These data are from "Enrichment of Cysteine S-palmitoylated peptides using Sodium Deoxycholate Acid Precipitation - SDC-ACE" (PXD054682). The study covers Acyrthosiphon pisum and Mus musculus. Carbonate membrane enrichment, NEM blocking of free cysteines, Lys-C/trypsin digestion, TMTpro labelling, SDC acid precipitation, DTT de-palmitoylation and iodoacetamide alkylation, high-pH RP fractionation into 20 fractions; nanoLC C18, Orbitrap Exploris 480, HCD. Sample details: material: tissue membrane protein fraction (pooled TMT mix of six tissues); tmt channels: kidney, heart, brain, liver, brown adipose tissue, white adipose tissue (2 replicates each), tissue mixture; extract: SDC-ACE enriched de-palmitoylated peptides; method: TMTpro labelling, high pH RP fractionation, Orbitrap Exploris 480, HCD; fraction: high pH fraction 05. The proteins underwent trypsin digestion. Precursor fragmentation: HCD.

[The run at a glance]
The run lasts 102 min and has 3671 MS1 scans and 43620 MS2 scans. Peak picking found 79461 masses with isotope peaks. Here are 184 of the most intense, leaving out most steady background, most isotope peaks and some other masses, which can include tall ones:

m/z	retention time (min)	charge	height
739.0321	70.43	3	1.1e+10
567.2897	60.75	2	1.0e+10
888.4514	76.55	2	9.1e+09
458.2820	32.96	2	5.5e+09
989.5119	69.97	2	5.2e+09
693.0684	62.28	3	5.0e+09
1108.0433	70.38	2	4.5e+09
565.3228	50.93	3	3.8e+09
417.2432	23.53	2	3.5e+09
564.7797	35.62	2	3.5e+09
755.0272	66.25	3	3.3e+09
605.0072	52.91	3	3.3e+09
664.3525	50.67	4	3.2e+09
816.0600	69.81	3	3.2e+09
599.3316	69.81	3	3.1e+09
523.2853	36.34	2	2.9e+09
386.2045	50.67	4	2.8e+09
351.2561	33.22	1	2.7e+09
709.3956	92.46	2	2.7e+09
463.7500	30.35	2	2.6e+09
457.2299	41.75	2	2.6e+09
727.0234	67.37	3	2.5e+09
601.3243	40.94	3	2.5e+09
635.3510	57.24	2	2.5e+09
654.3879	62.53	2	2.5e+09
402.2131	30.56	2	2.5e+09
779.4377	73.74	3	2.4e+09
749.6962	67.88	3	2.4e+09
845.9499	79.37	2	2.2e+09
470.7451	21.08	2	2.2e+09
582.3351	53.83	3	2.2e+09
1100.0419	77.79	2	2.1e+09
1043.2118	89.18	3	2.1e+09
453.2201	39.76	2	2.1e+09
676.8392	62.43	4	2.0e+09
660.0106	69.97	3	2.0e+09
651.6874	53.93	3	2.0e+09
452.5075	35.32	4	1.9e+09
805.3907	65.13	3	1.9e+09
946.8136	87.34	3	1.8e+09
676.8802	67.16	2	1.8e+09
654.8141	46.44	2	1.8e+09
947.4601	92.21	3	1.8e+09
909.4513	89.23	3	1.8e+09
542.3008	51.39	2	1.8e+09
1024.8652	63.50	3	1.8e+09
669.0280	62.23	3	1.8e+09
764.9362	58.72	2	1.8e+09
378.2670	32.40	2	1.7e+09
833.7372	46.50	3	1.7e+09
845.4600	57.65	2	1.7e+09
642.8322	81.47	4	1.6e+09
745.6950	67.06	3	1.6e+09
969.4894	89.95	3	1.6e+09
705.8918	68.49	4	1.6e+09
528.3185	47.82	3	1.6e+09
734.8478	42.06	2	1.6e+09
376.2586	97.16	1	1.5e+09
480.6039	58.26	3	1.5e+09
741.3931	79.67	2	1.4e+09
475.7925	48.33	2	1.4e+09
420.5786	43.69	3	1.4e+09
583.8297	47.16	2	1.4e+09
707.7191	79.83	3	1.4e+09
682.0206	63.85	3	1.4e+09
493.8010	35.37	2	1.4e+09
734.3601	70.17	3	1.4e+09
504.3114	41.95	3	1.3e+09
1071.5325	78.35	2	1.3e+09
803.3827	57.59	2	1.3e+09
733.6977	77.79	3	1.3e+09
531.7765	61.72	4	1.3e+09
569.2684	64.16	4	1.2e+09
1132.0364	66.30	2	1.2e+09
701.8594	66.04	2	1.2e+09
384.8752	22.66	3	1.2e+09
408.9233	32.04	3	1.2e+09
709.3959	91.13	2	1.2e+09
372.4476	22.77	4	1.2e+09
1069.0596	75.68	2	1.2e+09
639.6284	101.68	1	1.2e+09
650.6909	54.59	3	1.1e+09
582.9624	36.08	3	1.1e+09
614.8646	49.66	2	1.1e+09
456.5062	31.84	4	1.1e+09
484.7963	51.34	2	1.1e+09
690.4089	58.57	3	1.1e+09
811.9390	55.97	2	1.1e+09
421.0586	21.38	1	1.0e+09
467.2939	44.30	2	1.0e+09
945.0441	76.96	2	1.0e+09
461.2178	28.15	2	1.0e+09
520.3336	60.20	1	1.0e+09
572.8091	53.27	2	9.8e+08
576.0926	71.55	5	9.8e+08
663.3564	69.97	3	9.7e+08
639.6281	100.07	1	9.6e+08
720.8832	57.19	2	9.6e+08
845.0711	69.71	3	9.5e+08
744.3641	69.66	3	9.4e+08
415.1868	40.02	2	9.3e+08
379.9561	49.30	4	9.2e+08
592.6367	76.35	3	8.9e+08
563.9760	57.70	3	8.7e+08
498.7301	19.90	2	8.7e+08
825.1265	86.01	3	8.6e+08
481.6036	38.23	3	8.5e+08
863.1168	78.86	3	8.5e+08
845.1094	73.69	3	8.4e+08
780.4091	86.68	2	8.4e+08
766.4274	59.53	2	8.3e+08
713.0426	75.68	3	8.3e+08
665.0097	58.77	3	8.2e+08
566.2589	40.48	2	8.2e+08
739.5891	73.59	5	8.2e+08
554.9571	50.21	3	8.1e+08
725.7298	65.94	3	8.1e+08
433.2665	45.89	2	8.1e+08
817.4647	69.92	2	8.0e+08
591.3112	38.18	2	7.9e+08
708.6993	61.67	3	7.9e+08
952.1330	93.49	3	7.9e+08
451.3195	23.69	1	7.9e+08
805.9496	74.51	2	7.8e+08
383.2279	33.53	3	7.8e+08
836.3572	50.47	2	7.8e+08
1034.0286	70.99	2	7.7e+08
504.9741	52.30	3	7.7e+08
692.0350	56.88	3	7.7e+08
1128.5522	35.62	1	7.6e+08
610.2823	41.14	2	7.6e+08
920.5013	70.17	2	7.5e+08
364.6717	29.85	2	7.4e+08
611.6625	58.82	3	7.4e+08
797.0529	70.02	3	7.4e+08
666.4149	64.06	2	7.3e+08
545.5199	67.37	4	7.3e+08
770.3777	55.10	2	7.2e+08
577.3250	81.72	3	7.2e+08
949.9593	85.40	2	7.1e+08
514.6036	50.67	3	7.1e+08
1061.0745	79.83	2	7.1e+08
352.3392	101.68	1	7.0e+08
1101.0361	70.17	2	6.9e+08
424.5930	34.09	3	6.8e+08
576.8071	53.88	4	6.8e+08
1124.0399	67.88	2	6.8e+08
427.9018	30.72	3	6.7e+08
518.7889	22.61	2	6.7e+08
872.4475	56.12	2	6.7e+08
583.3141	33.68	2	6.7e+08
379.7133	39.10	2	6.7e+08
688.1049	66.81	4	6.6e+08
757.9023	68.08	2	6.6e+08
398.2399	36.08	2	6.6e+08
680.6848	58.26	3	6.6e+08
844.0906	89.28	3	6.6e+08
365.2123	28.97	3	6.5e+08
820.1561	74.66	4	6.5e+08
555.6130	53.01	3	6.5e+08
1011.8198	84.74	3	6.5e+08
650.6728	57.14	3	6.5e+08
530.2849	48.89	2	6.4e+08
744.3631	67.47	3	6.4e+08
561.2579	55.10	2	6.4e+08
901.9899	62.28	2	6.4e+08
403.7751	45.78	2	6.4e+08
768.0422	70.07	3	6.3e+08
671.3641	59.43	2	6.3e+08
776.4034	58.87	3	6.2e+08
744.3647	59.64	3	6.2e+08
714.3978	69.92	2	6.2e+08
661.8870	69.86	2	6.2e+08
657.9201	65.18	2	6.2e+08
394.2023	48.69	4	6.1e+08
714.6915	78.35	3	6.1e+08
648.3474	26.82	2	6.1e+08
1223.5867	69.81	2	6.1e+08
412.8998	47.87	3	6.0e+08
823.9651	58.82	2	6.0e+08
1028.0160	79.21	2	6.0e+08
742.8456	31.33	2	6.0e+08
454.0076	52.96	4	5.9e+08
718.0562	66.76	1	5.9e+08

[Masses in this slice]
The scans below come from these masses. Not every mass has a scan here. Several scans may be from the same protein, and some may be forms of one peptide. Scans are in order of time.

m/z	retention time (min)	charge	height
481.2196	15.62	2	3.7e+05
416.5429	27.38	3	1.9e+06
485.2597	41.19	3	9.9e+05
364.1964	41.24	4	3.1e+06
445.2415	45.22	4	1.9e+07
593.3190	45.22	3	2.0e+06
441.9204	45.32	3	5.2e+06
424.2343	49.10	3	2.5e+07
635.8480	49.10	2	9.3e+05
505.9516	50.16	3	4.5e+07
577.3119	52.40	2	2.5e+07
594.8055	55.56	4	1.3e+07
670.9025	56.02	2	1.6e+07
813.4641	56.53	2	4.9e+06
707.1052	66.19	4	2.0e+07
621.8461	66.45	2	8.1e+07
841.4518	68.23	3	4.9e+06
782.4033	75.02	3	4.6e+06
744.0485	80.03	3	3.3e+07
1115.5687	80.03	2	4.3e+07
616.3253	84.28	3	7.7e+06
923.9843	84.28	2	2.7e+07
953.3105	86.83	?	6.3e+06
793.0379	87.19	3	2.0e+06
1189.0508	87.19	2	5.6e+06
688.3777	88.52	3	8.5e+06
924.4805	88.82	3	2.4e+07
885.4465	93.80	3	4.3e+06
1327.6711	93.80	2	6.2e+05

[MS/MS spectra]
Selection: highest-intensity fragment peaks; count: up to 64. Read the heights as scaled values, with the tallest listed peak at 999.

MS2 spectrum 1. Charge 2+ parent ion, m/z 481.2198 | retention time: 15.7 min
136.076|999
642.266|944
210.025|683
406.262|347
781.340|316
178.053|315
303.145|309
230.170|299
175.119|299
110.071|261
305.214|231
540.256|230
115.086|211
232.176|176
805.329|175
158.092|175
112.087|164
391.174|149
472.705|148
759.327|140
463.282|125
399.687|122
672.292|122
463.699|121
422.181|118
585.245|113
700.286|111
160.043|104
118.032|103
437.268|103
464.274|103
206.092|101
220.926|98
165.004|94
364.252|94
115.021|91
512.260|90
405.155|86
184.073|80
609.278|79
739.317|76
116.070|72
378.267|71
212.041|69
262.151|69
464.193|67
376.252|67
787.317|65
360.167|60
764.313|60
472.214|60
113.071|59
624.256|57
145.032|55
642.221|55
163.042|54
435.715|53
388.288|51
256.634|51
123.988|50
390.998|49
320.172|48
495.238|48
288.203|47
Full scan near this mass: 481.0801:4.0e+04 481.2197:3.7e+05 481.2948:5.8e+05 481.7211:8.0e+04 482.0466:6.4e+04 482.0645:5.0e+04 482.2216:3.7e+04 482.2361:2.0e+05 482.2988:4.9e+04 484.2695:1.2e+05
Hits:
1) YRGYC[Carbamidomethyl]SR - near certain, 99%
Source protein: Signal recognition particle subunit SRP68 (Srp68, Q8BMA6)
Ions assigned: imm Y 136.076, y5 642.266, y6-17 781.340, b2-17 303.145, y1 175.119, b4 540.256, y1-17 158.092, imm R-17 112.087, y6-17^2 391.174, parent-17^2 472.705, a6 759.327, y6^2 399.687, a5 672.292, y3 422.181, y4 585.245, b5 700.286, a4 512.260, y3-17 405.155, y2 262.151, b6 787.317, b3-17 360.167, parent-18^2 472.214, y5-18 624.256, b2 320.172

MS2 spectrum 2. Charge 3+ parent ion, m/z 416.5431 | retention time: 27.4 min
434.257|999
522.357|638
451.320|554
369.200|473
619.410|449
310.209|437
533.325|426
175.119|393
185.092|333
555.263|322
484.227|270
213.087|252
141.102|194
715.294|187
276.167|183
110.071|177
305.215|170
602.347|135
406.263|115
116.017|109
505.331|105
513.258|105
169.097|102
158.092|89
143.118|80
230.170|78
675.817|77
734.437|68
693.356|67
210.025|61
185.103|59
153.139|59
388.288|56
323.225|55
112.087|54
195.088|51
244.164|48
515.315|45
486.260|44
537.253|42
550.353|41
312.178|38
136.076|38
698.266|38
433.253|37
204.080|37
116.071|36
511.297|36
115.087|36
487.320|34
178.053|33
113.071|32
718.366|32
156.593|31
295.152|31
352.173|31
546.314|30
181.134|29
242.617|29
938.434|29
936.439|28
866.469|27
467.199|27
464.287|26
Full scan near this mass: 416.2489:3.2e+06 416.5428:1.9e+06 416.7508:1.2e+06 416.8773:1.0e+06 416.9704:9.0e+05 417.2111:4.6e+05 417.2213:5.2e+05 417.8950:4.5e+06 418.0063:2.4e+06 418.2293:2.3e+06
Hits:
1) [TMTpro]-EVC[Carbamidomethyl]ADGHR - near certain, 99%
Source protein: Obscurin, cytoskeletal calmodulin and titin-interacting RhoGEF (Obscn, A0A571BEB2)
Ions assigned: b1 434.257, y3 369.200, b2 533.325, y1 175.119, y5 555.263, y4 484.227, y6 715.294, imm H 110.071, whole tag 305.215, a1 406.263, a2 505.331, y1-17 158.092, b3 693.356, y3^2 185.103, imm R-17 112.087, int(GH) 195.088, b2-18 515.315, b7^2 537.253, y2 312.178, y6-17 698.266, y2^2 156.593, y2-17 295.152, y3-17 352.173, y4^2 242.617, b6 936.439, y4-17 467.199

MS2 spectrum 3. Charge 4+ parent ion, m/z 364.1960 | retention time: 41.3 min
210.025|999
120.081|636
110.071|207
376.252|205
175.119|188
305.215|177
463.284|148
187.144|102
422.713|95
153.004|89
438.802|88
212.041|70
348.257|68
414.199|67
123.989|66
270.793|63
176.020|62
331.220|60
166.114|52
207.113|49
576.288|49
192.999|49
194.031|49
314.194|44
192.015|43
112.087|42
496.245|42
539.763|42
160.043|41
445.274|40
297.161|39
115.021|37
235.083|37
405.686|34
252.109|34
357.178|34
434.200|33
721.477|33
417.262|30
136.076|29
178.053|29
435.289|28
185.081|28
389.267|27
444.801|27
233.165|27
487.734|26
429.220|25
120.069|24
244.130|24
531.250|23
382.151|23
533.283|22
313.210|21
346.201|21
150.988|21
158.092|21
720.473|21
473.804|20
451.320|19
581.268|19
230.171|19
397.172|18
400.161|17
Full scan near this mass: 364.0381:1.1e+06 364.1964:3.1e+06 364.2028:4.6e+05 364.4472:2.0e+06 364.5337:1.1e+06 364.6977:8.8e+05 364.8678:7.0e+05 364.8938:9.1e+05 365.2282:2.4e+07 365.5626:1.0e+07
Hits:
1) [TMTpro]-ASFNHFDRR - near certain, 99%
Source protein: Alpha-actinin-2 (Actn2, Q9JI91)
Ions assigned: imm F 120.081, imm H 110.071, b1 376.252, y1 175.119, whole tag 305.215, b2 463.284, y6^2 422.713, a1 348.257, y6-17^2 414.199, y2 331.220, y2^2 166.114, y4-17 576.288, y2-17 314.194, imm R-17 112.087, y7^2 496.245, y8^2 539.763, b2-18 445.274, y4^2 297.161, int(NH) 252.109, y5-17^2 357.178, a2 435.289, y7-17^2 487.734, y3-17 429.220, y5^3 244.130, y8-17^2 531.250, y2-18 313.210, y1-17 158.092, int(HFD) 400.161

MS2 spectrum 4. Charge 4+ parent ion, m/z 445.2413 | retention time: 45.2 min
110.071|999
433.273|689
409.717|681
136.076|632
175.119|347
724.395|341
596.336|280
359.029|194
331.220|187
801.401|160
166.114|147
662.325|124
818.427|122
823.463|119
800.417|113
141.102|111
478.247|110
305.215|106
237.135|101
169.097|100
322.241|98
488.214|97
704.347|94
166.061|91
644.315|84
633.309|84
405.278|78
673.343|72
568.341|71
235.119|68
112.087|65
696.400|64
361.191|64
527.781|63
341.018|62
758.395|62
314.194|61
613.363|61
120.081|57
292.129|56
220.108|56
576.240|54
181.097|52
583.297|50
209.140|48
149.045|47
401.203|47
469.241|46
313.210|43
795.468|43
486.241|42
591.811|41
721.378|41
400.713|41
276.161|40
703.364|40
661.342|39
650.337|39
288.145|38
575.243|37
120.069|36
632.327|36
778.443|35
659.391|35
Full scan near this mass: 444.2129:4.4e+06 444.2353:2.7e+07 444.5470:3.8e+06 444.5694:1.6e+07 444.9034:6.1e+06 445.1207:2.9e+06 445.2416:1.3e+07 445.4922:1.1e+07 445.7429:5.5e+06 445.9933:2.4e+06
Hits:
1) [TMTpro]-QYQVHPAFGDRR - near certain, 99%
Source protein: Proline dehydrogenase 1, mitochondrial (Prodh, Q9WU79)
Ions assigned: imm H 110.071, b1 433.273, y7^2 409.717, imm Y 136.076, y1 175.119, b3 724.395, b2 596.336, y2 331.220, y7-17 801.401, y2^2 166.114, y7 818.427, b4 823.463, y7-18 800.417, int(PA-28) 141.102, y8^2 478.247, whole tag 305.215, int(VH) 237.135, int(PA) 169.097, int(PAFGD) 488.214, y6-17 704.347, int(PAFGDR) 644.315, y5-17 633.309, a1 405.278, y11^2 673.343, a2 568.341, int(HP) 235.119, imm R-17 112.087, a3 696.400, y6^2 361.191, y9^2 527.781, y2-17 314.194, imm F 120.081, int(YQ) 292.129, y10-17^2 583.297, int(VH-28) 209.140, y7-17^2 401.203, y8-18^2 469.241, y2-18 313.210, a4 795.468, y4-17 486.241, y10^2 591.811, y6 721.378, y7-18^2 400.713, y6-18 703.364, y5 650.337, y5-18 632.327

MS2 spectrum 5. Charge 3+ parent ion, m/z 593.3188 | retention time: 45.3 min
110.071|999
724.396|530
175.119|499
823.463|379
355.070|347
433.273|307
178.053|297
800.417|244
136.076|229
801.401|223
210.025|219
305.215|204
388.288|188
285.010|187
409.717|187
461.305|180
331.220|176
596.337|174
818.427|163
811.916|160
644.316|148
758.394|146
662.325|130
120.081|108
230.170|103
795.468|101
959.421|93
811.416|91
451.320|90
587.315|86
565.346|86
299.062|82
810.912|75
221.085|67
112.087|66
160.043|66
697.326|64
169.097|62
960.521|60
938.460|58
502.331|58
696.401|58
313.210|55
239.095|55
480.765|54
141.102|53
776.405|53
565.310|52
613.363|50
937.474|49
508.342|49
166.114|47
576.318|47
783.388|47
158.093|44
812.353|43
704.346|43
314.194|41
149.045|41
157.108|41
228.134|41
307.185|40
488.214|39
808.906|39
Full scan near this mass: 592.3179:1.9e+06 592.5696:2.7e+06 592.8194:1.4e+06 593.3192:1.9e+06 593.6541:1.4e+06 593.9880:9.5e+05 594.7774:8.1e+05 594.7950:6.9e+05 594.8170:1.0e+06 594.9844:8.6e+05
Same neutral mass as scan 4, in a different charge state and at about the same time. Shared peaks include scan 4's b2, b3, b4, y1, y2, y2^2, y7 and y7^2.
Hits:
1) [TMTpro]-QYQVHPAFGDRR - near certain, 99%
Source protein: Proline dehydrogenase 1, mitochondrial (Prodh, Q9WU79)
Ions assigned: imm H 110.071, b3 724.396, y1 175.119, b4 823.463, b1 433.273, y7-18 800.417, imm Y 136.076, y7-17 801.401, whole tag 305.215, y7^2 409.717, y2 331.220, b2 596.337, y7 818.427, int(PAFGDR) 644.316, imm F 120.081, a4 795.468, parent-18^3 587.315, imm R-17 112.087, int(PA) 169.097, b5 960.521, y8-17 938.460, a3 696.401, y2-18 313.210, b5^2 480.765, int(PA-28) 141.102, y8-18 937.474, y2^2 166.114, y1-17 158.093, y6-17 704.346, y2-17 314.194, y1-18 157.108, int(QV) 228.134, int(PAFGD) 488.214

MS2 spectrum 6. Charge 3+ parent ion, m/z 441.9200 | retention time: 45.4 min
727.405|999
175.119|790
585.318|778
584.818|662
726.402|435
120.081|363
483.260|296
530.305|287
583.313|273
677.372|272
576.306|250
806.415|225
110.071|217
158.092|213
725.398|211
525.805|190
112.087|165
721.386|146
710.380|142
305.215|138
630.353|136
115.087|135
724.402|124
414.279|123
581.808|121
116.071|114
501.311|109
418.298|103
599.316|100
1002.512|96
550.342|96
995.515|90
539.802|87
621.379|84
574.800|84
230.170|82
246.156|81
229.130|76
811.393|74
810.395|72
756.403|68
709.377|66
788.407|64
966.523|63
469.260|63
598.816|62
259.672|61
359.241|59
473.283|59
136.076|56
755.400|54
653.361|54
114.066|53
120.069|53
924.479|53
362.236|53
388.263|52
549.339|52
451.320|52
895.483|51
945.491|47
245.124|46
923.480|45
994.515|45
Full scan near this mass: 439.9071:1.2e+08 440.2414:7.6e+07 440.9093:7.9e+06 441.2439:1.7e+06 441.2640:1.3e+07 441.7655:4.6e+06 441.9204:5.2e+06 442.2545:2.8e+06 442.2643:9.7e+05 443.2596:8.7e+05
Hits:
1) [TMTpro]-GREFGNLAR - near certain, 99%
Source protein: Cytochrome b-c1 complex subunit 8 (Uqcrq, Q9CQ69)
Ions assigned: y1 175.119, imm F 120.081, b6^2 483.260, y5 530.305, y6 677.372, y7 806.415, y1-17 158.092, imm R-17 112.087, whole tag 305.215, b3-17 630.353, b2-17 501.311, b7^2 539.802, y2 246.156, y2-17 229.130, y7-18 788.407, b2^2 259.672, y3 359.241, y4 473.283, b1 362.236, y8-17 945.491

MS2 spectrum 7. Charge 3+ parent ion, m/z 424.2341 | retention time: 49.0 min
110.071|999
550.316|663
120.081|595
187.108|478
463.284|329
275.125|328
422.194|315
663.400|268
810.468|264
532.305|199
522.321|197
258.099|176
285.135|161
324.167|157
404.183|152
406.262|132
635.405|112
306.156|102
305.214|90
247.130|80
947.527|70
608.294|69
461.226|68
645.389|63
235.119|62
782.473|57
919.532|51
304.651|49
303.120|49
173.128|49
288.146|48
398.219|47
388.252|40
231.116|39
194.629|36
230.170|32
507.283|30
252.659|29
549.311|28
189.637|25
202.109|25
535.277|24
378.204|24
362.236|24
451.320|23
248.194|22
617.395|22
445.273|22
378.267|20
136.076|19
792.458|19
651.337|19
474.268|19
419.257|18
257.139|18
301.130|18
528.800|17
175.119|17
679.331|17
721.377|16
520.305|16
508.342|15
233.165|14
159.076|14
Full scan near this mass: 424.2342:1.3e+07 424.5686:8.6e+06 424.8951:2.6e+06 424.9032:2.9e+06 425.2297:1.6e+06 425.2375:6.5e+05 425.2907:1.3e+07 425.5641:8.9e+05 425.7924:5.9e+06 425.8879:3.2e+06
Hits:
1) [TMTpro]-TGSLFHHPA - near certain, 99%
Source protein: Proline dehydrogenase 1, mitochondrial (Prodh, Q9WU79)
Ions assigned: imm H 110.071, b3 550.316, imm F 120.081, y2 187.108, b2 463.284, int(HH) 275.125, int(FHH) 422.194, b4 663.400, b5 810.468, b3-18 532.305, a3 522.321, int(FH) 285.135, y3 324.167, b1 406.262, a4 635.405, y3-18 306.156, whole tag 305.214, int(HH-28) 247.130, b6 947.527, y5 608.294, y4 461.226, b4-18 645.389, int(HP) 235.119, a5 782.473, a6 919.532, y5^2 304.651, int(LFH) 398.219, y4^2 231.116, int(LFHH) 535.277, b2-18 445.273, a1 378.267, b5-18 792.458, b6^2 474.268, int(FH-28) 257.139, y6 721.377

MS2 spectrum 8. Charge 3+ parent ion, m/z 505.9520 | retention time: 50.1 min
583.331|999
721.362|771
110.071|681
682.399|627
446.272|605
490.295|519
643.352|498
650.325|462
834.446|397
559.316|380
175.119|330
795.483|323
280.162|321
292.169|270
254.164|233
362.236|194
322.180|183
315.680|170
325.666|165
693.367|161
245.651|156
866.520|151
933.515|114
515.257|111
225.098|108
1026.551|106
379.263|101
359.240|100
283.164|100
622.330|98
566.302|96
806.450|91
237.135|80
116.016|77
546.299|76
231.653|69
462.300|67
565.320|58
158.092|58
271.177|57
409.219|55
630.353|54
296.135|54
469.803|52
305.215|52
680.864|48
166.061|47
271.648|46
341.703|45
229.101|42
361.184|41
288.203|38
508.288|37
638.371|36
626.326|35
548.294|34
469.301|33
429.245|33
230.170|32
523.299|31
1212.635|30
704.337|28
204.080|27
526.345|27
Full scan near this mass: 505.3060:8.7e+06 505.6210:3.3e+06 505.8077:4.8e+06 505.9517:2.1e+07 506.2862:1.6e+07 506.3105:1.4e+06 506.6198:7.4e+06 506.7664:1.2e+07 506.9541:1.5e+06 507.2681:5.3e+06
Hits:
1) [TMTpro]-GQC[Carbamidomethyl]ALVHSALR - near certain, 99%
Source protein: Protein TANC1 (Tanc1, Q0VGY8)
Ions assigned: y5 583.331, b4 721.362, imm H 110.071, y6 682.399, y4 446.272, b2 490.295, b3 650.325, b5 834.446, y1 175.119, y7 795.483, y5^2 292.169, b1 362.236, a4 693.367, y8 866.520, b6 933.515, int(HS) 225.098, y9 1026.551, y3 359.240, y5-18^2 283.164, a3 622.330, y5-17 566.302, a5 806.450, int(VH) 237.135, a2 462.300, y5-18 565.320, y1-17 158.092, y2-17 271.177, int(HSAL) 409.219, int(HSA) 296.135, whole tag 305.215, y6^2 341.703, y2 288.203, y4-17 429.245, b4-17 704.337

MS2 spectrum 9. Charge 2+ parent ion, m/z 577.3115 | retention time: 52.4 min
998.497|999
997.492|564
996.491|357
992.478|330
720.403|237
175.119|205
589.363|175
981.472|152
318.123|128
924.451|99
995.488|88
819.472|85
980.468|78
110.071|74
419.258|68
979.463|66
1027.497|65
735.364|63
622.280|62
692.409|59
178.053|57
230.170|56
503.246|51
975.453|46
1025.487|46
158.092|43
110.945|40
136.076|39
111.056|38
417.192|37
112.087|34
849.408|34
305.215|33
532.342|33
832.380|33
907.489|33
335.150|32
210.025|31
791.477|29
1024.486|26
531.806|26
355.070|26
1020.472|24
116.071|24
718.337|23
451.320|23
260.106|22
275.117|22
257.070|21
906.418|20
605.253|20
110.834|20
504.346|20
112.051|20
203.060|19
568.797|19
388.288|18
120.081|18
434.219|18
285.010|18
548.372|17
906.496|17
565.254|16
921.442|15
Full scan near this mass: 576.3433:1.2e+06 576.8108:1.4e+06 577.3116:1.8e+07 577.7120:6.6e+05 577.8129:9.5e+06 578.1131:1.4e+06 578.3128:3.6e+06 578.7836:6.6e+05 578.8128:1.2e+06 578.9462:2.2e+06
Hits:
1) [TMTpro]-NLGMVC[Carbamidomethyl]R - near certain, 99%
Source protein: WASH complex subunit 5 (Washc5, Q8C2E7)
Ions assigned: b4 720.403, y1 175.119, b3 589.363, y2-17 318.123, b5 819.472, b1 419.258, y6 735.364, y5 622.280, a4 692.409, y1-17 158.092, y3-17 417.192, imm R-17 112.087, whole tag 305.215, b2 532.342, y2 335.150, a5 791.477, y6-17 718.337, y5-17 605.253, a2 504.346, parent-17^2 568.797, y3 434.219, y4 565.254

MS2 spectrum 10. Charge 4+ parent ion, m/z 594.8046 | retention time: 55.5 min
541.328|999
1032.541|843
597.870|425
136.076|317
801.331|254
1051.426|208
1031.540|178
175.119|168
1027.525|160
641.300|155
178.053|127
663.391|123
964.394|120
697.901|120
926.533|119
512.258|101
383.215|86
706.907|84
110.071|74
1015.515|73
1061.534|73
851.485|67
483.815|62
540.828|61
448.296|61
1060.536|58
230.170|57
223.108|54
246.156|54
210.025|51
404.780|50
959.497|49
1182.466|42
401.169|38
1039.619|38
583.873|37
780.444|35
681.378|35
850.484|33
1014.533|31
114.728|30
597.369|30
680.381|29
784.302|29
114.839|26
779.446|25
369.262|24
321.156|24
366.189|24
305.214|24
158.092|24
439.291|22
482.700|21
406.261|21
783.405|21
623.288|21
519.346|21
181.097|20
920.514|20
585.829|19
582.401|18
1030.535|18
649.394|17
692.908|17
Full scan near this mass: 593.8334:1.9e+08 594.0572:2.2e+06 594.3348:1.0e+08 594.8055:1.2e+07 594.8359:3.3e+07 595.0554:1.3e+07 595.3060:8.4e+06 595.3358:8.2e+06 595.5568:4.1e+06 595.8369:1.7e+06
Hits:
1) [TMTpro]-K[TMTpro]ASADLMSYC[Carbamidomethyl]EEHAR - near certain, 99%
Source protein: Guanine nucleotide-binding protein G(I)/G(S)/G(O) subunit gamma-12 (Gng12, Q9DAS9)
Ions assigned: b5^2 541.328, b6^2 597.870, imm Y 136.076, y6 801.331, y8 1051.426, y1 175.119, y5 641.300, b7^2 663.391, y7 964.394, b8-18^2 697.901, y4 512.258, y3 383.215, b8^2 706.907, imm H 110.071, b4^2 483.815, b3^2 448.296, y2 246.156, b2^2 404.780, y9 1182.466, y6^2 401.169, y6-17 784.302, b1^2 369.262, y5^2 321.156, y3-17 366.189, whole tag 305.214, y1-17 158.092, b3-18^2 439.291, y7^2 482.700, y5-18 623.288

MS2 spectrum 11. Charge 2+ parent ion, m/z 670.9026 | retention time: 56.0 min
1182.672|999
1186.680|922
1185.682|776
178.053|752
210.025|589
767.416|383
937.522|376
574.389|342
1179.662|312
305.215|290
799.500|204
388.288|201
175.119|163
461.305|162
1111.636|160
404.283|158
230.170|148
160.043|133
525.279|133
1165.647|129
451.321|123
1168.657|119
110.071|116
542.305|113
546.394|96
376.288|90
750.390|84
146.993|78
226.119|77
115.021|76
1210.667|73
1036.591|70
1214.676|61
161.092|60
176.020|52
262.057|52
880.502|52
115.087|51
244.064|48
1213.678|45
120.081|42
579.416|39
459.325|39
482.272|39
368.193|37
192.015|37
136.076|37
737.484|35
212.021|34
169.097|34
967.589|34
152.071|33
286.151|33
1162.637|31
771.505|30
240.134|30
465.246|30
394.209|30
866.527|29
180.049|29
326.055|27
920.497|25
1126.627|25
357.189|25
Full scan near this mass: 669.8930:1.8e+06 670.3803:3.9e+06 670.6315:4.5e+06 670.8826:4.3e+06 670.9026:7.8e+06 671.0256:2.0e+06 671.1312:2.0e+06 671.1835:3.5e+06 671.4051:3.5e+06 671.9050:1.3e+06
Hits:
1) [TMTpro]-VGLPQPAAQR - near certain, 99%
Source protein: Serine/threonine-protein kinase SBK2 (Sbk2, P0C5K1)
Ions assigned: y7 767.416, y9 937.522, b3 574.389, whole tag 305.215, b5 799.500, y1 175.119, b2 461.305, b1 404.283, y5-17 525.279, y5 542.305, a3 546.394, a1 376.288, y7-17 750.390, y8 880.502, int(QPAA) 368.193, b7 967.589, y2-17 286.151, a5 771.505, int(PAA) 240.134, int(PQPAA) 465.246, int(PQPA) 394.209, y9-17 920.497, y3-17 357.189

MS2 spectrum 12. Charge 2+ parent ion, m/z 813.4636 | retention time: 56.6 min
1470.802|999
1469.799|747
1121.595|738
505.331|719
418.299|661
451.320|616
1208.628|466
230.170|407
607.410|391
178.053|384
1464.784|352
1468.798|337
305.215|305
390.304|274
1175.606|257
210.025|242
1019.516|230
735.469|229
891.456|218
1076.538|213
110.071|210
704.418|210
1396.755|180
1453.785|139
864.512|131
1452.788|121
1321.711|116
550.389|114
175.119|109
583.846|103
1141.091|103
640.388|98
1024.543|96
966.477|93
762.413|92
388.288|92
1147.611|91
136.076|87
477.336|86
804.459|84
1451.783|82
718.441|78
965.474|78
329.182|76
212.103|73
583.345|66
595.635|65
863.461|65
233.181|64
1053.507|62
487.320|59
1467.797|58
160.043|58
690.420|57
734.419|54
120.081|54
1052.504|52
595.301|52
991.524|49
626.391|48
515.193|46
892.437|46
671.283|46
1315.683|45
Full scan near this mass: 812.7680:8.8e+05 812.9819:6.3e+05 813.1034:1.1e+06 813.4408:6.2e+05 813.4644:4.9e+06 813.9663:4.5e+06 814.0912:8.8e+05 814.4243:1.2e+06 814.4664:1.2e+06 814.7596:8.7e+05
Hits:
1) [TMTpro]-LSPC[Carbamidomethyl]EQGVK[TMTpro] - near certain, 99%
Source protein: UPF0462 protein C4orf33 homolog (D3Ertd751e, Q8BGN2)
Ions assigned: y7 1121.595, b2 505.331, b1 418.299, y1 451.320, y8 1208.628, y3 607.410, whole tag 305.215, a1 390.304, b8 1175.606, b6 1019.516, y4 735.469, b5 891.456, b7 1076.538, y5 864.512, y2 550.389, y6 1024.543, b4 762.413, a8 1147.611, a2 477.336, parent-18^2 804.459, y4-17 718.441, a5 863.461, b2-18 487.320, a4 734.419, a6 991.524, int(PC[Carbamidomethyl]EQ) 515.193, int(PC[Carbamidomethyl]EQGV) 671.283

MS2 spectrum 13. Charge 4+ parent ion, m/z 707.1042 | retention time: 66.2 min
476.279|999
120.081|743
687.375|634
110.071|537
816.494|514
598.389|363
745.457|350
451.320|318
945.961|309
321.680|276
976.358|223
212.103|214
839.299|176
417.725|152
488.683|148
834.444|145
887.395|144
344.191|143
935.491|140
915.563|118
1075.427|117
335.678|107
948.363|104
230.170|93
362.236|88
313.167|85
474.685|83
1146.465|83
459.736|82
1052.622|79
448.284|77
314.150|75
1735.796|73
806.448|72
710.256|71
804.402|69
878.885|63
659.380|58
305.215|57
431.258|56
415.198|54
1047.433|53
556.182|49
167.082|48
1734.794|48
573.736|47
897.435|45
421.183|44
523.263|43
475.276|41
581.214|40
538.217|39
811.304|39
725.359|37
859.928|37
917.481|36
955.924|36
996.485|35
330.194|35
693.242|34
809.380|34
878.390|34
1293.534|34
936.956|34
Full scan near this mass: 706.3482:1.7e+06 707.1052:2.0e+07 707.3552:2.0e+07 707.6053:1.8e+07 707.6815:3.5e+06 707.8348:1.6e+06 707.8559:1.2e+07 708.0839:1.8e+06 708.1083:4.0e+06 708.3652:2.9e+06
Hits:
1) [TMTpro]-GNPNFTPGEHC[Carbamidomethyl]EEHVAFFK[TMTpro] - near certain, 99%
Source protein: Regulator of MON1-CCZ1 complex (Rmc1, Q8VC42)
Ions assigned: b2 476.279, imm F 120.081, b4 687.375, imm H 110.071, y4 816.494, y2 598.389, y3 745.457, y1 451.320, y13^2 945.961, int(NP) 212.103, b5 834.444, b13^2 887.395, b6 935.491, y5 915.563, b1 362.236, y6 1052.622, a2 448.284, a5 806.448, int(PGEHC[Carbamidomethyl]E) 710.256, y10^2 804.402, b13-17^2 878.885, a4 659.380, whole tag 305.215, int(EHC[Carbamidomethyl]E) 556.182, y12^2 897.435, int(PGEH) 421.183, int(PGEHC[Carbamidomethyl]) 581.214, b6-18 917.481, b14^2 955.924, y14^2 996.485, b13-18^2 878.390, y13-18^2 936.956

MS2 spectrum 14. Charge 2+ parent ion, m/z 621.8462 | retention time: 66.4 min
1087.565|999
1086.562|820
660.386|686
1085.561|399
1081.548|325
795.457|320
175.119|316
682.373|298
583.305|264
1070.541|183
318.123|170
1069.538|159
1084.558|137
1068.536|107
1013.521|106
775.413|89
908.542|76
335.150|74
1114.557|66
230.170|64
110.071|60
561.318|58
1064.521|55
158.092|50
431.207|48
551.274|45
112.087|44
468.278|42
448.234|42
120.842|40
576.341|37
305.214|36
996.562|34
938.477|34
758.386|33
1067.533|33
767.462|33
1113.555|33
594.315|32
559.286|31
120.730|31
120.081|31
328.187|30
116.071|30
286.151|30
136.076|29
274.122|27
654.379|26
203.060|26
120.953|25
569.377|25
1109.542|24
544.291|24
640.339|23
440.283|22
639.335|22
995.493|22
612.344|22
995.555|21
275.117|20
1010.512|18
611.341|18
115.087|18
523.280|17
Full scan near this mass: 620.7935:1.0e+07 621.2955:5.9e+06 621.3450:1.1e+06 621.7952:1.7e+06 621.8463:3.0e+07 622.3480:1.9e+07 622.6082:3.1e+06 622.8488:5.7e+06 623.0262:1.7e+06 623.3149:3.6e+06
Hits:
1) [TMTpro]-YDVLIC[Carbamidomethyl]R - near certain, 99%
Source protein: Serine/threonine-protein kinase mTOR (Mtor, Q9JLN9)
Ions assigned: y5 660.386, b4 795.457, y1 175.119, b3 682.373, b2 583.305, y2-17 318.123, y6 775.413, b5 908.542, y2 335.150, y4 561.318, y1-17 158.092, y3-17 431.207, imm R-17 112.087, b1 468.278, y3 448.234, whole tag 305.214, y6-17 758.386, a4 767.462, int(DVL) 328.187, imm Y 136.076, a3 654.379, y4-17 544.291, a1 440.283

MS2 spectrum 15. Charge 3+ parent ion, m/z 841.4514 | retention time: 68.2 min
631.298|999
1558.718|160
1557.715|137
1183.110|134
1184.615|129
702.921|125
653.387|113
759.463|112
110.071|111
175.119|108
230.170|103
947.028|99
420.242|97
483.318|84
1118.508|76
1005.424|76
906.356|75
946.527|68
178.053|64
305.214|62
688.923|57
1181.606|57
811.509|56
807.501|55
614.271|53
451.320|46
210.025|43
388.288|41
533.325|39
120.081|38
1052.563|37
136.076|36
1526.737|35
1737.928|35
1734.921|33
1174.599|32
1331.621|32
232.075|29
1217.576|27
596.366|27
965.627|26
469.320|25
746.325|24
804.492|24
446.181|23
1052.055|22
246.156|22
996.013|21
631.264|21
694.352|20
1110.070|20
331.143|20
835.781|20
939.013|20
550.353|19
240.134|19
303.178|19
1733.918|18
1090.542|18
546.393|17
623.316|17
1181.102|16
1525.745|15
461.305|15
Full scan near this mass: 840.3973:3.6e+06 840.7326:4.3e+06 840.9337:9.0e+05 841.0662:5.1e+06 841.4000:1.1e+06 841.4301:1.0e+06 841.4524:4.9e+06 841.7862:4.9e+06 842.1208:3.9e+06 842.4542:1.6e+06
Hits:
1) [TMTpro]-DLK[TMTpro]PENVLVC[Carbamidomethyl]DPAC[Carbamidomethyl]QR - near certain, 99%
Source protein: Serine/threonine-protein kinase SBK2 (Sbk2, P0C5K1)
Ions assigned: y5 631.298, y13 M+1 1558.718, y13 1557.715, b7^2 702.921, b6^2 653.387, b8^2 759.463, y1 175.119, b11^2 M+1 947.028, b1 420.242, b3^2 483.318, y9 1118.508, y8 1005.424, y7 906.356, b11^2 946.527, whole tag 305.214, y5-17 614.271, b2 533.325, y15^2 M+1 1052.563, y11 1331.621, int(AC[Carbamidomethyl]) 232.075, y10 1217.576, b5^2 596.366, b3 965.627, y6 746.325, y3-17 446.181, y15^2 1052.055, parent-17^3 835.781, y2 303.178, int(LK[TMTpro]) 546.393

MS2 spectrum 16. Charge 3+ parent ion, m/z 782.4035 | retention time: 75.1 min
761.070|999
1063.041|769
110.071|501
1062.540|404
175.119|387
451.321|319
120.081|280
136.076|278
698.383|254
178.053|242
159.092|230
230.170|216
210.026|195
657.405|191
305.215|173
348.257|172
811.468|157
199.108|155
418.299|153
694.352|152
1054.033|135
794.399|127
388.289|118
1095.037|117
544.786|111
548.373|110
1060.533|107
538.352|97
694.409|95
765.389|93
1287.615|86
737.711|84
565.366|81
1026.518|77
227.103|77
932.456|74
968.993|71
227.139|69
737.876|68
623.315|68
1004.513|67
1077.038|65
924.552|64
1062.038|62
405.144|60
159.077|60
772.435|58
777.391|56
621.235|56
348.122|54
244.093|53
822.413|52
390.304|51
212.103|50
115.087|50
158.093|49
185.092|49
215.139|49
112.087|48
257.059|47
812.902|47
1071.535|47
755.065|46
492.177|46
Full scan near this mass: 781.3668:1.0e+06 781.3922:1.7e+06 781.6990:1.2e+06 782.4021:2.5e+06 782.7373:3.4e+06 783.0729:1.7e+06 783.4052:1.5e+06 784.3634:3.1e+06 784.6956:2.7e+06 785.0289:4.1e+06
Hits:
1) [TMTpro]-LFESM[Oxidation]LSEC[Carbamidomethyl]RDALQAVR - very likely, 90%
Source protein: Signal recognition particle subunit SRP68 (Srp68, Q8BMA6)
Ions assigned: parent-64^3 761.070, y1 175.119, imm F 120.081, y6 657.405, whole tag 305.215, b1 418.299, y9^2 544.786, b3 694.409, y11-17 1287.615, b2 565.366, b16-18^2 1077.038, y7 772.435, a1 390.304, y1-17 158.093, imm R-17 112.087, y9-17 1071.535

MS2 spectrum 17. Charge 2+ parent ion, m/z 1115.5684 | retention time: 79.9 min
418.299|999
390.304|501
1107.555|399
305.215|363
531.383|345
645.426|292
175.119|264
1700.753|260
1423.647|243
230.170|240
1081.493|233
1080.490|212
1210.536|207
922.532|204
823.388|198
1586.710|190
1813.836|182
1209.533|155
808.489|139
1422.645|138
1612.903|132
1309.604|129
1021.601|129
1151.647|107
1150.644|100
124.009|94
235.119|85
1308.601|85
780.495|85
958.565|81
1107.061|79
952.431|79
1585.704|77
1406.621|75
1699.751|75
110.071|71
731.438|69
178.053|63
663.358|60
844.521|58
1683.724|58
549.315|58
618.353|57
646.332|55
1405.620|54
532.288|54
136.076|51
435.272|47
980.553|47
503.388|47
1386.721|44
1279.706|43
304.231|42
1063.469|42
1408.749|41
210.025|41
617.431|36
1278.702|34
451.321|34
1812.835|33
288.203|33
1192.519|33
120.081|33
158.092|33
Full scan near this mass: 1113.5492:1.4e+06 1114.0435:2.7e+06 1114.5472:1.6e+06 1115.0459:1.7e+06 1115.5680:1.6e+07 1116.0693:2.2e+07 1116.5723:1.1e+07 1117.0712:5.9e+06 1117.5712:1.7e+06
Hits:
1) [TMTpro]-IINYNVEQEC[Carbamidomethyl]NNFLR - near certain, 99%
Source protein: WASH complex subunit 5 (Washc5, Q8C2E7)
Ions assigned: b1 418.299, a1 390.304, whole tag 305.215, b2 531.383, b3 645.426, y1 175.119, y8 M+1 1081.493, y8 1080.490, y9 M+1 1210.536, b5 922.532, y6 823.388, y9 1209.533, b4 808.489, y11 1422.645, y10 M+1 1309.604, b6 1021.601, b7 M+1 1151.647, b7 1150.644, y10 1308.601, a4 780.495, parent-17^2 1107.061, y7 952.431, y12 1585.704, y11-17 M+1 1406.621, y13 1699.751, y5 663.358, y4 549.315, y5-17 646.332, y11-17 1405.620, y4-17 532.288, imm Y 136.076, y3 435.272, a2 503.388, b8 M+1 1279.706, y8-17 1063.469, a3 617.431, b8 1278.702, y14 1812.835, y2 288.203, imm F 120.081, y1-17 158.092

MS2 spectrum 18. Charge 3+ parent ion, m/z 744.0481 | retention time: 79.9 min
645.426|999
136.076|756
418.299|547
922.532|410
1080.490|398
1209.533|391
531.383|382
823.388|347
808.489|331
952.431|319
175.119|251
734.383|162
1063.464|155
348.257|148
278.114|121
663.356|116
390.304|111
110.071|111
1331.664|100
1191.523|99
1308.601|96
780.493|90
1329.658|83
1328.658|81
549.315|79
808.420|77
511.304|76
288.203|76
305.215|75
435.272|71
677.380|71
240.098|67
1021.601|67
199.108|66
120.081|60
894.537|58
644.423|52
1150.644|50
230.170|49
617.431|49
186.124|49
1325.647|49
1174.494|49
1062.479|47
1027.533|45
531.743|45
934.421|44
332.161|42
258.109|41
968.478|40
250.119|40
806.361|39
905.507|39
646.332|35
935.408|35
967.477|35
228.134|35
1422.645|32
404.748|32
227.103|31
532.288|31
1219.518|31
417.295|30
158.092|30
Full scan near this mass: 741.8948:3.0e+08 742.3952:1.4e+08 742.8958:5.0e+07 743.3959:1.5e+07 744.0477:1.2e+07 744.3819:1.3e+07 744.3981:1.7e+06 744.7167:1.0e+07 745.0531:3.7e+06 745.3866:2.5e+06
The same neutral mass as scan 17, in a different charge state and at about the same time. Recurring here: scan 17's y4, y5, y6, y7, y8, y9, y10 and y11.
Hits:
1) [TMTpro]-IINYNVEQEC[Carbamidomethyl]NNFLR - near certain, 99%
Source protein: WASH complex subunit 5 (Washc5, Q8C2E7)
Ions assigned: b3 645.426, imm Y 136.076, b1 418.299, b5 922.532, y8 1080.490, y9 1209.533, b2 531.383, y6 823.388, b4 808.489, y7 952.431, y1 175.119, y8-17 1063.464, int(NY) 278.114, y5 663.356, a1 390.304, y9-18 1191.523, y10 1308.601, a4 780.493, y4 549.315, y2 288.203, whole tag 305.215, y3 435.272, int(EQ-18) 240.098, b6 1021.601, imm F 120.081, a5 894.537, b7 1150.644, a3 617.431, y8-18 1062.479, y8-18^2 531.743, y7-18 934.421, int(EQ) 258.109, int(NY-28) 250.119, y6-17 806.361, b5-17 905.507, y5-17 646.332, y7-17 935.408, int(IN) 228.134, y11 1422.645, y4-17 532.288, y1-17 158.092

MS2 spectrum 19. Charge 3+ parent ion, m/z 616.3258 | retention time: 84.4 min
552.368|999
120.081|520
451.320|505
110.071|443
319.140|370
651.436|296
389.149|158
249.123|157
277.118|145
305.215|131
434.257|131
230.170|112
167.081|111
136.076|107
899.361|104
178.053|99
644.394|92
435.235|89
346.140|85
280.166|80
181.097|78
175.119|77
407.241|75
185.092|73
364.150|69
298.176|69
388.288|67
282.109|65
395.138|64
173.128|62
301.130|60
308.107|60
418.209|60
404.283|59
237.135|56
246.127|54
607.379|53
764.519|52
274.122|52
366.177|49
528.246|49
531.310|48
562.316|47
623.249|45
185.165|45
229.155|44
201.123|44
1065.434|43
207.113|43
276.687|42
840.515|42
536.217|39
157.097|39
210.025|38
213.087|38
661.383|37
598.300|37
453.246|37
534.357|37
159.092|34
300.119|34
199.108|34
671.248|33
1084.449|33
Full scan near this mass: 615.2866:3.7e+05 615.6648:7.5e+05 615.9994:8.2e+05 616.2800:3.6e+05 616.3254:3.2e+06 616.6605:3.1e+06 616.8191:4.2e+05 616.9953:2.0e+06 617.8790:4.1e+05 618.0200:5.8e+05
Hits:
1) FESFC[Carbamidomethyl]LDPSLVTK[TMTpro] - near certain, 99%
Source protein: Signal recognition particle subunit SRP68 (Srp68, Q8BMA6)
Ions assigned: y2 552.368, imm F 120.081, y1 451.320, y3 651.436, int(C[Carbamidomethyl]LD) 389.149, a2 249.123, b2 277.118, whole tag 305.215, int(PS-18) 167.081, b7 899.361, b3-18 346.140, int(PSL-18) 280.166, int(PS) 185.092, b3 364.150, int(PSL) 298.176, int(DPS-18) 282.109, int(SFC[Carbamidomethyl]) 395.138, int(SL-28) 173.128, int(FC[Carbamidomethyl]) 308.107, int(C[Carbamidomethyl]L-28) 246.127, y4 764.519, int(C[Carbamidomethyl]L) 274.122, int(SL) 201.123, b9-18 1065.434, y2^2 276.687, int(FC[Carbamidomethyl]LD) 536.217, int(PS-28) 157.097, int(DP) 213.087, y2-18 534.357, int(DPS) 300.119, b5 671.248

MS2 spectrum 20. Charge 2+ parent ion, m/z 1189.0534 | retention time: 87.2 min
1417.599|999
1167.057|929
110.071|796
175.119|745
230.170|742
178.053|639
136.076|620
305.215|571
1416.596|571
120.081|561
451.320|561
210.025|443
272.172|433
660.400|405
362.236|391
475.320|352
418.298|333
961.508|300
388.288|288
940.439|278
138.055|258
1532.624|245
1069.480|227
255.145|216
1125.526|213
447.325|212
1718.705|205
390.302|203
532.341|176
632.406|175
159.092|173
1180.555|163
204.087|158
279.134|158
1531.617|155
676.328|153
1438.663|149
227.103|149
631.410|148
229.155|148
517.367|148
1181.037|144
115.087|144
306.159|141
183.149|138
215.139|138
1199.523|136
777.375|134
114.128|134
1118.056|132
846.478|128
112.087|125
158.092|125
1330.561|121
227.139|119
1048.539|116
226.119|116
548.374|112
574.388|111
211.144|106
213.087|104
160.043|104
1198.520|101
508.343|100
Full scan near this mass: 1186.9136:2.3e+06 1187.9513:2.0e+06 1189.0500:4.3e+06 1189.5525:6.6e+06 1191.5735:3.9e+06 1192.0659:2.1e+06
Hits:
1) [TMTpro]-GLGQWDSMEEYTC[Carbamidomethyl]MIPR - near certain, 99%
Source protein: Serine/threonine-protein kinase mTOR (Mtor, Q9JLN9)
Ions assigned: y1 175.119, imm Y 136.076, whole tag 305.215, y11 1416.596, y2 272.172, b4 660.400, b1 362.236, b2 475.320, b6 961.508, y7 940.439, y12 M+1 1532.624, y8 1069.480, y2-17 255.145, a2 447.325, b3 532.341, a4 632.406, imm W 159.092, y12 1531.617, y5 676.328, y9 M+1 1199.523, y6 777.375, b5 846.478, imm R-17 112.087, y1-17 158.092, b7 1048.539, y9 1198.520

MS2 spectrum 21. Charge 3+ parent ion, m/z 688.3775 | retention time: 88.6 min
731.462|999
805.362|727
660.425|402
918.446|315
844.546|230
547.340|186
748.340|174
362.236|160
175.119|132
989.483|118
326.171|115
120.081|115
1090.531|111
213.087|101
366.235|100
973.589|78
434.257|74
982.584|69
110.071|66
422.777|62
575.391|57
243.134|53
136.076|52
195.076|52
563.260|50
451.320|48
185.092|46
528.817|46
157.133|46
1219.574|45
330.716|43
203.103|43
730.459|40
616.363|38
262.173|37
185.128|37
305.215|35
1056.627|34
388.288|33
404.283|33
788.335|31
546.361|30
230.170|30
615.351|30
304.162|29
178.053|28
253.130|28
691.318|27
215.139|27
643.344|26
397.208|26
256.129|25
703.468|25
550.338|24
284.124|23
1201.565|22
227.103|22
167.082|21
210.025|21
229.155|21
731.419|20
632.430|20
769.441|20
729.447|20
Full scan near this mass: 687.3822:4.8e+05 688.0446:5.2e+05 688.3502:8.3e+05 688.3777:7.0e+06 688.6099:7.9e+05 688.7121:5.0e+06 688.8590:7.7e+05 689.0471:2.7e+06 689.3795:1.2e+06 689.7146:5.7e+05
Hits:
1) [TMTpro]-ELLALETALGGQC[Carbamidomethyl]VER - near certain, 99%
Source protein: Telethonin (Tcap, O70548)
Ions assigned: b4 731.462, y7 805.362, b3 660.425, y8 918.446, b5 844.546, b2 547.340, y6 748.340, y1 175.119, y9 989.483, y10 1090.531, b6 973.589, b1 434.257, int(LE) 243.134, y4 563.260, int(LA-28) 157.133, y11 1219.574, int(LA) 185.128, whole tag 305.215, b7-18 1056.627, y7-17 788.335, y2 304.162, y5 691.318, int(LE-28) 215.139, a4 703.468, y11-18 1201.565, a3 632.430

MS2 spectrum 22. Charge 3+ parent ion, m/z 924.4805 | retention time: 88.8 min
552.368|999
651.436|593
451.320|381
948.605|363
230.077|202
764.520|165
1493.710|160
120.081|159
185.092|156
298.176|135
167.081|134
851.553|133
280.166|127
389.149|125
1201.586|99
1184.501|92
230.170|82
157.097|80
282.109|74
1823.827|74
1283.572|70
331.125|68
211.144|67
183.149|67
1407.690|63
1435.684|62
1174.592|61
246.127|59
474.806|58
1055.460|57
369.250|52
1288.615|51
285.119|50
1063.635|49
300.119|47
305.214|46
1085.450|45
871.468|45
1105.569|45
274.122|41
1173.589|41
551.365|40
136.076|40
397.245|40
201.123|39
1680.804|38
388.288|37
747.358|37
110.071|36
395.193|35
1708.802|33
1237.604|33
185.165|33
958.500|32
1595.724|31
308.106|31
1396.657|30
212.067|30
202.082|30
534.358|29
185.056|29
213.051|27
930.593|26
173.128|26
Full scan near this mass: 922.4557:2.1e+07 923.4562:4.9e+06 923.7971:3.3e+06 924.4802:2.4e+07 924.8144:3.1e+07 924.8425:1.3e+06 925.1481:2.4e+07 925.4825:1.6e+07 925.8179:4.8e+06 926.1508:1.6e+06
Relative to scan 19, the neutral mass is about 924.46 Da heavier. The peaks in common include scan 19's y1, y2, y3 and y4. Moved by the same mass: that scan's b2 to 1201.586 (b10 here), b3 to 1288.615 (b11 here), b5 to 1595.724 (b13 here), b7 to 1823.827 (b15 here).
Hits:
1) DNTPLVERFESFC[Carbamidomethyl]LDPSLVTK[TMTpro] - near certain, 99%
Source protein: Signal recognition particle subunit SRP68 (Srp68, Q8BMA6)
Ions assigned: y2 552.368, y3 651.436, y1 451.320, y6 948.605, b2 230.077, y4 764.520, imm F 120.081, int(PS) 185.092, int(PSL) 298.176, int(PS-18) 167.081, y5 851.553, int(PSL-18) 280.166, int(C[Carbamidomethyl]LD) 389.149, b10 1201.586, int(PS-28) 157.097, int(DPS-18) 282.109, b15 1823.827, b3 331.125, int(PL) 211.144, int(PL-28) 183.149, a12 1407.690, b12 1435.684, int(C[Carbamidomethyl]L-28) 246.127, y6^2 474.806, b11 1288.615, y7 1063.635, int(DPS) 300.119, whole tag 305.214, int(C[Carbamidomethyl]L) 274.122, a10 1173.589, int(PSLV) 397.245, int(SL) 201.123, a14 1680.804, b14 1708.802, b13 1595.724, int(FC[Carbamidomethyl]) 308.106, b2-18 212.067, a2 202.082, y2-18 534.358, b2-17 213.051, y6-18 930.593, int(SL-28) 173.128

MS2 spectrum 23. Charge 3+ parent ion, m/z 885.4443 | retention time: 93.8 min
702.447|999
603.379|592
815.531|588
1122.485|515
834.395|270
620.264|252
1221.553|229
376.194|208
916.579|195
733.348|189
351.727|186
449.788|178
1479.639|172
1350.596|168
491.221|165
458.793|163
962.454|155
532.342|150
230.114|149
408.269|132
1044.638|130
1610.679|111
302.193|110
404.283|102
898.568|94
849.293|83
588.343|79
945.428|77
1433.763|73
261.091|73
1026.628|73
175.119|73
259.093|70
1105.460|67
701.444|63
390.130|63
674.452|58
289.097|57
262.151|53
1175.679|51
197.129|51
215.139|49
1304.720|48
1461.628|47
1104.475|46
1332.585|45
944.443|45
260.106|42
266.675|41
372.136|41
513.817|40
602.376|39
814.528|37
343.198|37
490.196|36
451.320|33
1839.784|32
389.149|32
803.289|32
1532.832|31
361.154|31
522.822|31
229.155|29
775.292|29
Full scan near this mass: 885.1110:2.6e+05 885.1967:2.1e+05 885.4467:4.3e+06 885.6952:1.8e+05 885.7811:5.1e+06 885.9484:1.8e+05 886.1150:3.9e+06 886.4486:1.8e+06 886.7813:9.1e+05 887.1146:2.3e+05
Hits:
1) [TMTpro]-VQAVITQMEEVC[Carbamidomethyl]QTIEDNSR - near certain, 99%
Source protein: Tripartite motif-containing protein 54 (Trim54, Q9ERP3)
Ions assigned: b4 702.447, b3 603.379, b5 815.531, y9 1122.485, y7 834.395, y5 620.264, y10 1221.553, y3 376.194, b6 916.579, y6 733.348, y12 1479.639, y11 1350.596, y4 491.221, y8 962.454, b2 532.342, int(TQ) 230.114, b7 1044.638, y13 1610.679, b1 404.283, b6-18 898.568, y8-17 945.428, b10 1433.763, int(ME) 261.091, b7-18 1026.628, y1 175.119, int(EE) 259.093, y9-17 1105.460, int(MEE) 390.130, a4 674.452, int(C[Carbamidomethyl]Q) 289.097, y2 262.151, b8 1175.679, int(IT-18) 197.129, int(IT) 215.139, b9 1304.720, y12-18 1461.628, y9-18 1104.475, y11-18 1332.585, y8-18 944.443, int(QM) 260.106, int(ITQ) 343.198, int(TQME) 490.196, y15 1839.784, int(QME) 389.149, b11 1532.832, int(TQM) 361.154

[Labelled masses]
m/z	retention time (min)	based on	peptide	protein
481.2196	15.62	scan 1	YRGYC[Carbamidomethyl]SR	Srp68
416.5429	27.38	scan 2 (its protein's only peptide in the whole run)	[TMTpro]-EVC[Carbamidomethyl]ADGHR	Obscn (rests on one peptide)
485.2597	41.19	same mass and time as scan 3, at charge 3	[TMTpro]-ASFNHFDRR	Actn2
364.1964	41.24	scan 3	[TMTpro]-ASFNHFDRR	Actn2
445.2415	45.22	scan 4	[TMTpro]-QYQVHPAFGDRR	Prodh
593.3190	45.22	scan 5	[TMTpro]-QYQVHPAFGDRR	Prodh
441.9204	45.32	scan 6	[TMTpro]-GREFGNLAR	Uqcrq
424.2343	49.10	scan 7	[TMTpro]-TGSLFHHPA	Prodh
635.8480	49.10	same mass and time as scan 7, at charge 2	[TMTpro]-TGSLFHHPA	Prodh
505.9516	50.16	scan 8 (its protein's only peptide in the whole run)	[TMTpro]-GQC[Carbamidomethyl]ALVHSALR	Tanc1 (rests on one peptide)
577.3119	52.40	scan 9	[TMTpro]-NLGMVC[Carbamidomethyl]R	Washc5
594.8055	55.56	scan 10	[TMTpro]-K[TMTpro]ASADLMSYC[Carbamidomethyl]EEHAR	Gng12
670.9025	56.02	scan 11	[TMTpro]-VGLPQPAAQR	Sbk2
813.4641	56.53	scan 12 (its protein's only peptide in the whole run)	[TMTpro]-LSPC[Carbamidomethyl]EQGVK[TMTpro]	D3Ertd751e (rests on one peptide)
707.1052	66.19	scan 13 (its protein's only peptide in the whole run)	[TMTpro]-GNPNFTPGEHC[Carbamidomethyl]EEHVAFFK[TMTpro]	Rmc1 (rests on one peptide)
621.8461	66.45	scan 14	[TMTpro]-YDVLIC[Carbamidomethyl]R	Mtor
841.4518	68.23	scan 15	[TMTpro]-DLK[TMTpro]PENVLVC[Carbamidomethyl]DPAC[Carbamidomethyl]QR	Sbk2
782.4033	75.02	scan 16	[TMTpro]-LFESM[Oxidation]LSEC[Carbamidomethyl]RDALQAVR	Srp68
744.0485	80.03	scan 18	[TMTpro]-IINYNVEQEC[Carbamidomethyl]NNFLR	Washc5
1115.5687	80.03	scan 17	[TMTpro]-IINYNVEQEC[Carbamidomethyl]NNFLR	Washc5
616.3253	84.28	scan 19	FESFC[Carbamidomethyl]LDPSLVTK[TMTpro]	Srp68
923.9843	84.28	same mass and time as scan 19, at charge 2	FESFC[Carbamidomethyl]LDPSLVTK[TMTpro]	Srp68
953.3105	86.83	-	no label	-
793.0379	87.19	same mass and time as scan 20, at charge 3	[TMTpro]-GLGQWDSMEEYTC[Carbamidomethyl]MIPR	Mtor
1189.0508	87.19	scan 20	[TMTpro]-GLGQWDSMEEYTC[Carbamidomethyl]MIPR	Mtor
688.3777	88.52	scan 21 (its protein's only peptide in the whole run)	[TMTpro]-ELLALETALGGQC[Carbamidomethyl]VER	Tcap (rests on one peptide)
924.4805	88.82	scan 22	DNTPLVERFESFC[Carbamidomethyl]LDPSLVTK[TMTpro]	Srp68
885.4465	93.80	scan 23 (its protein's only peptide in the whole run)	[TMTpro]-VQAVITQMEEVC[Carbamidomethyl]QTIEDNSR	Trim54 (rests on one peptide)
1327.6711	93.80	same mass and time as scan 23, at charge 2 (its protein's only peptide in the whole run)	[TMTpro]-VQAVITQMEEVC[Carbamidomethyl]QTIEDNSR	Trim54 (rests on one peptide)

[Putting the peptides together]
- Scans 1, 16, 19 and 22: 4 peptides of Signal recognition particle subunit SRP68 (Srp68, Q8BMA6). These scans cover residues 82-88, 335-351 and 548-568 of its 625 residues.
- Scans 4, 5 and 7: 2 peptides of Proline dehydrogenase 1, mitochondrial (Prodh, Q9WU79). These scans cover residues 179-190 and 591-599 of its 599 residues.
- Scans 9, 17 and 18: 2 peptides of WASH complex subunit 5 (Washc5, Q8C2E7). These scans cover residues 777-791 and 1059-1065 of its 1159 residues.
- Scans 11 and 15: 2 peptides of Serine/threonine-protein kinase SBK2 (Sbk2, P0C5K1). These scans cover residues 153-162 and 183-198 of its 362 residues.
- Scans 14 and 20: 2 peptides of Serine/threonine-protein kinase mTOR (Mtor, Q9JLN9). These scans cover residues 1209-1215 and 1522-1538 of its 2549 residues.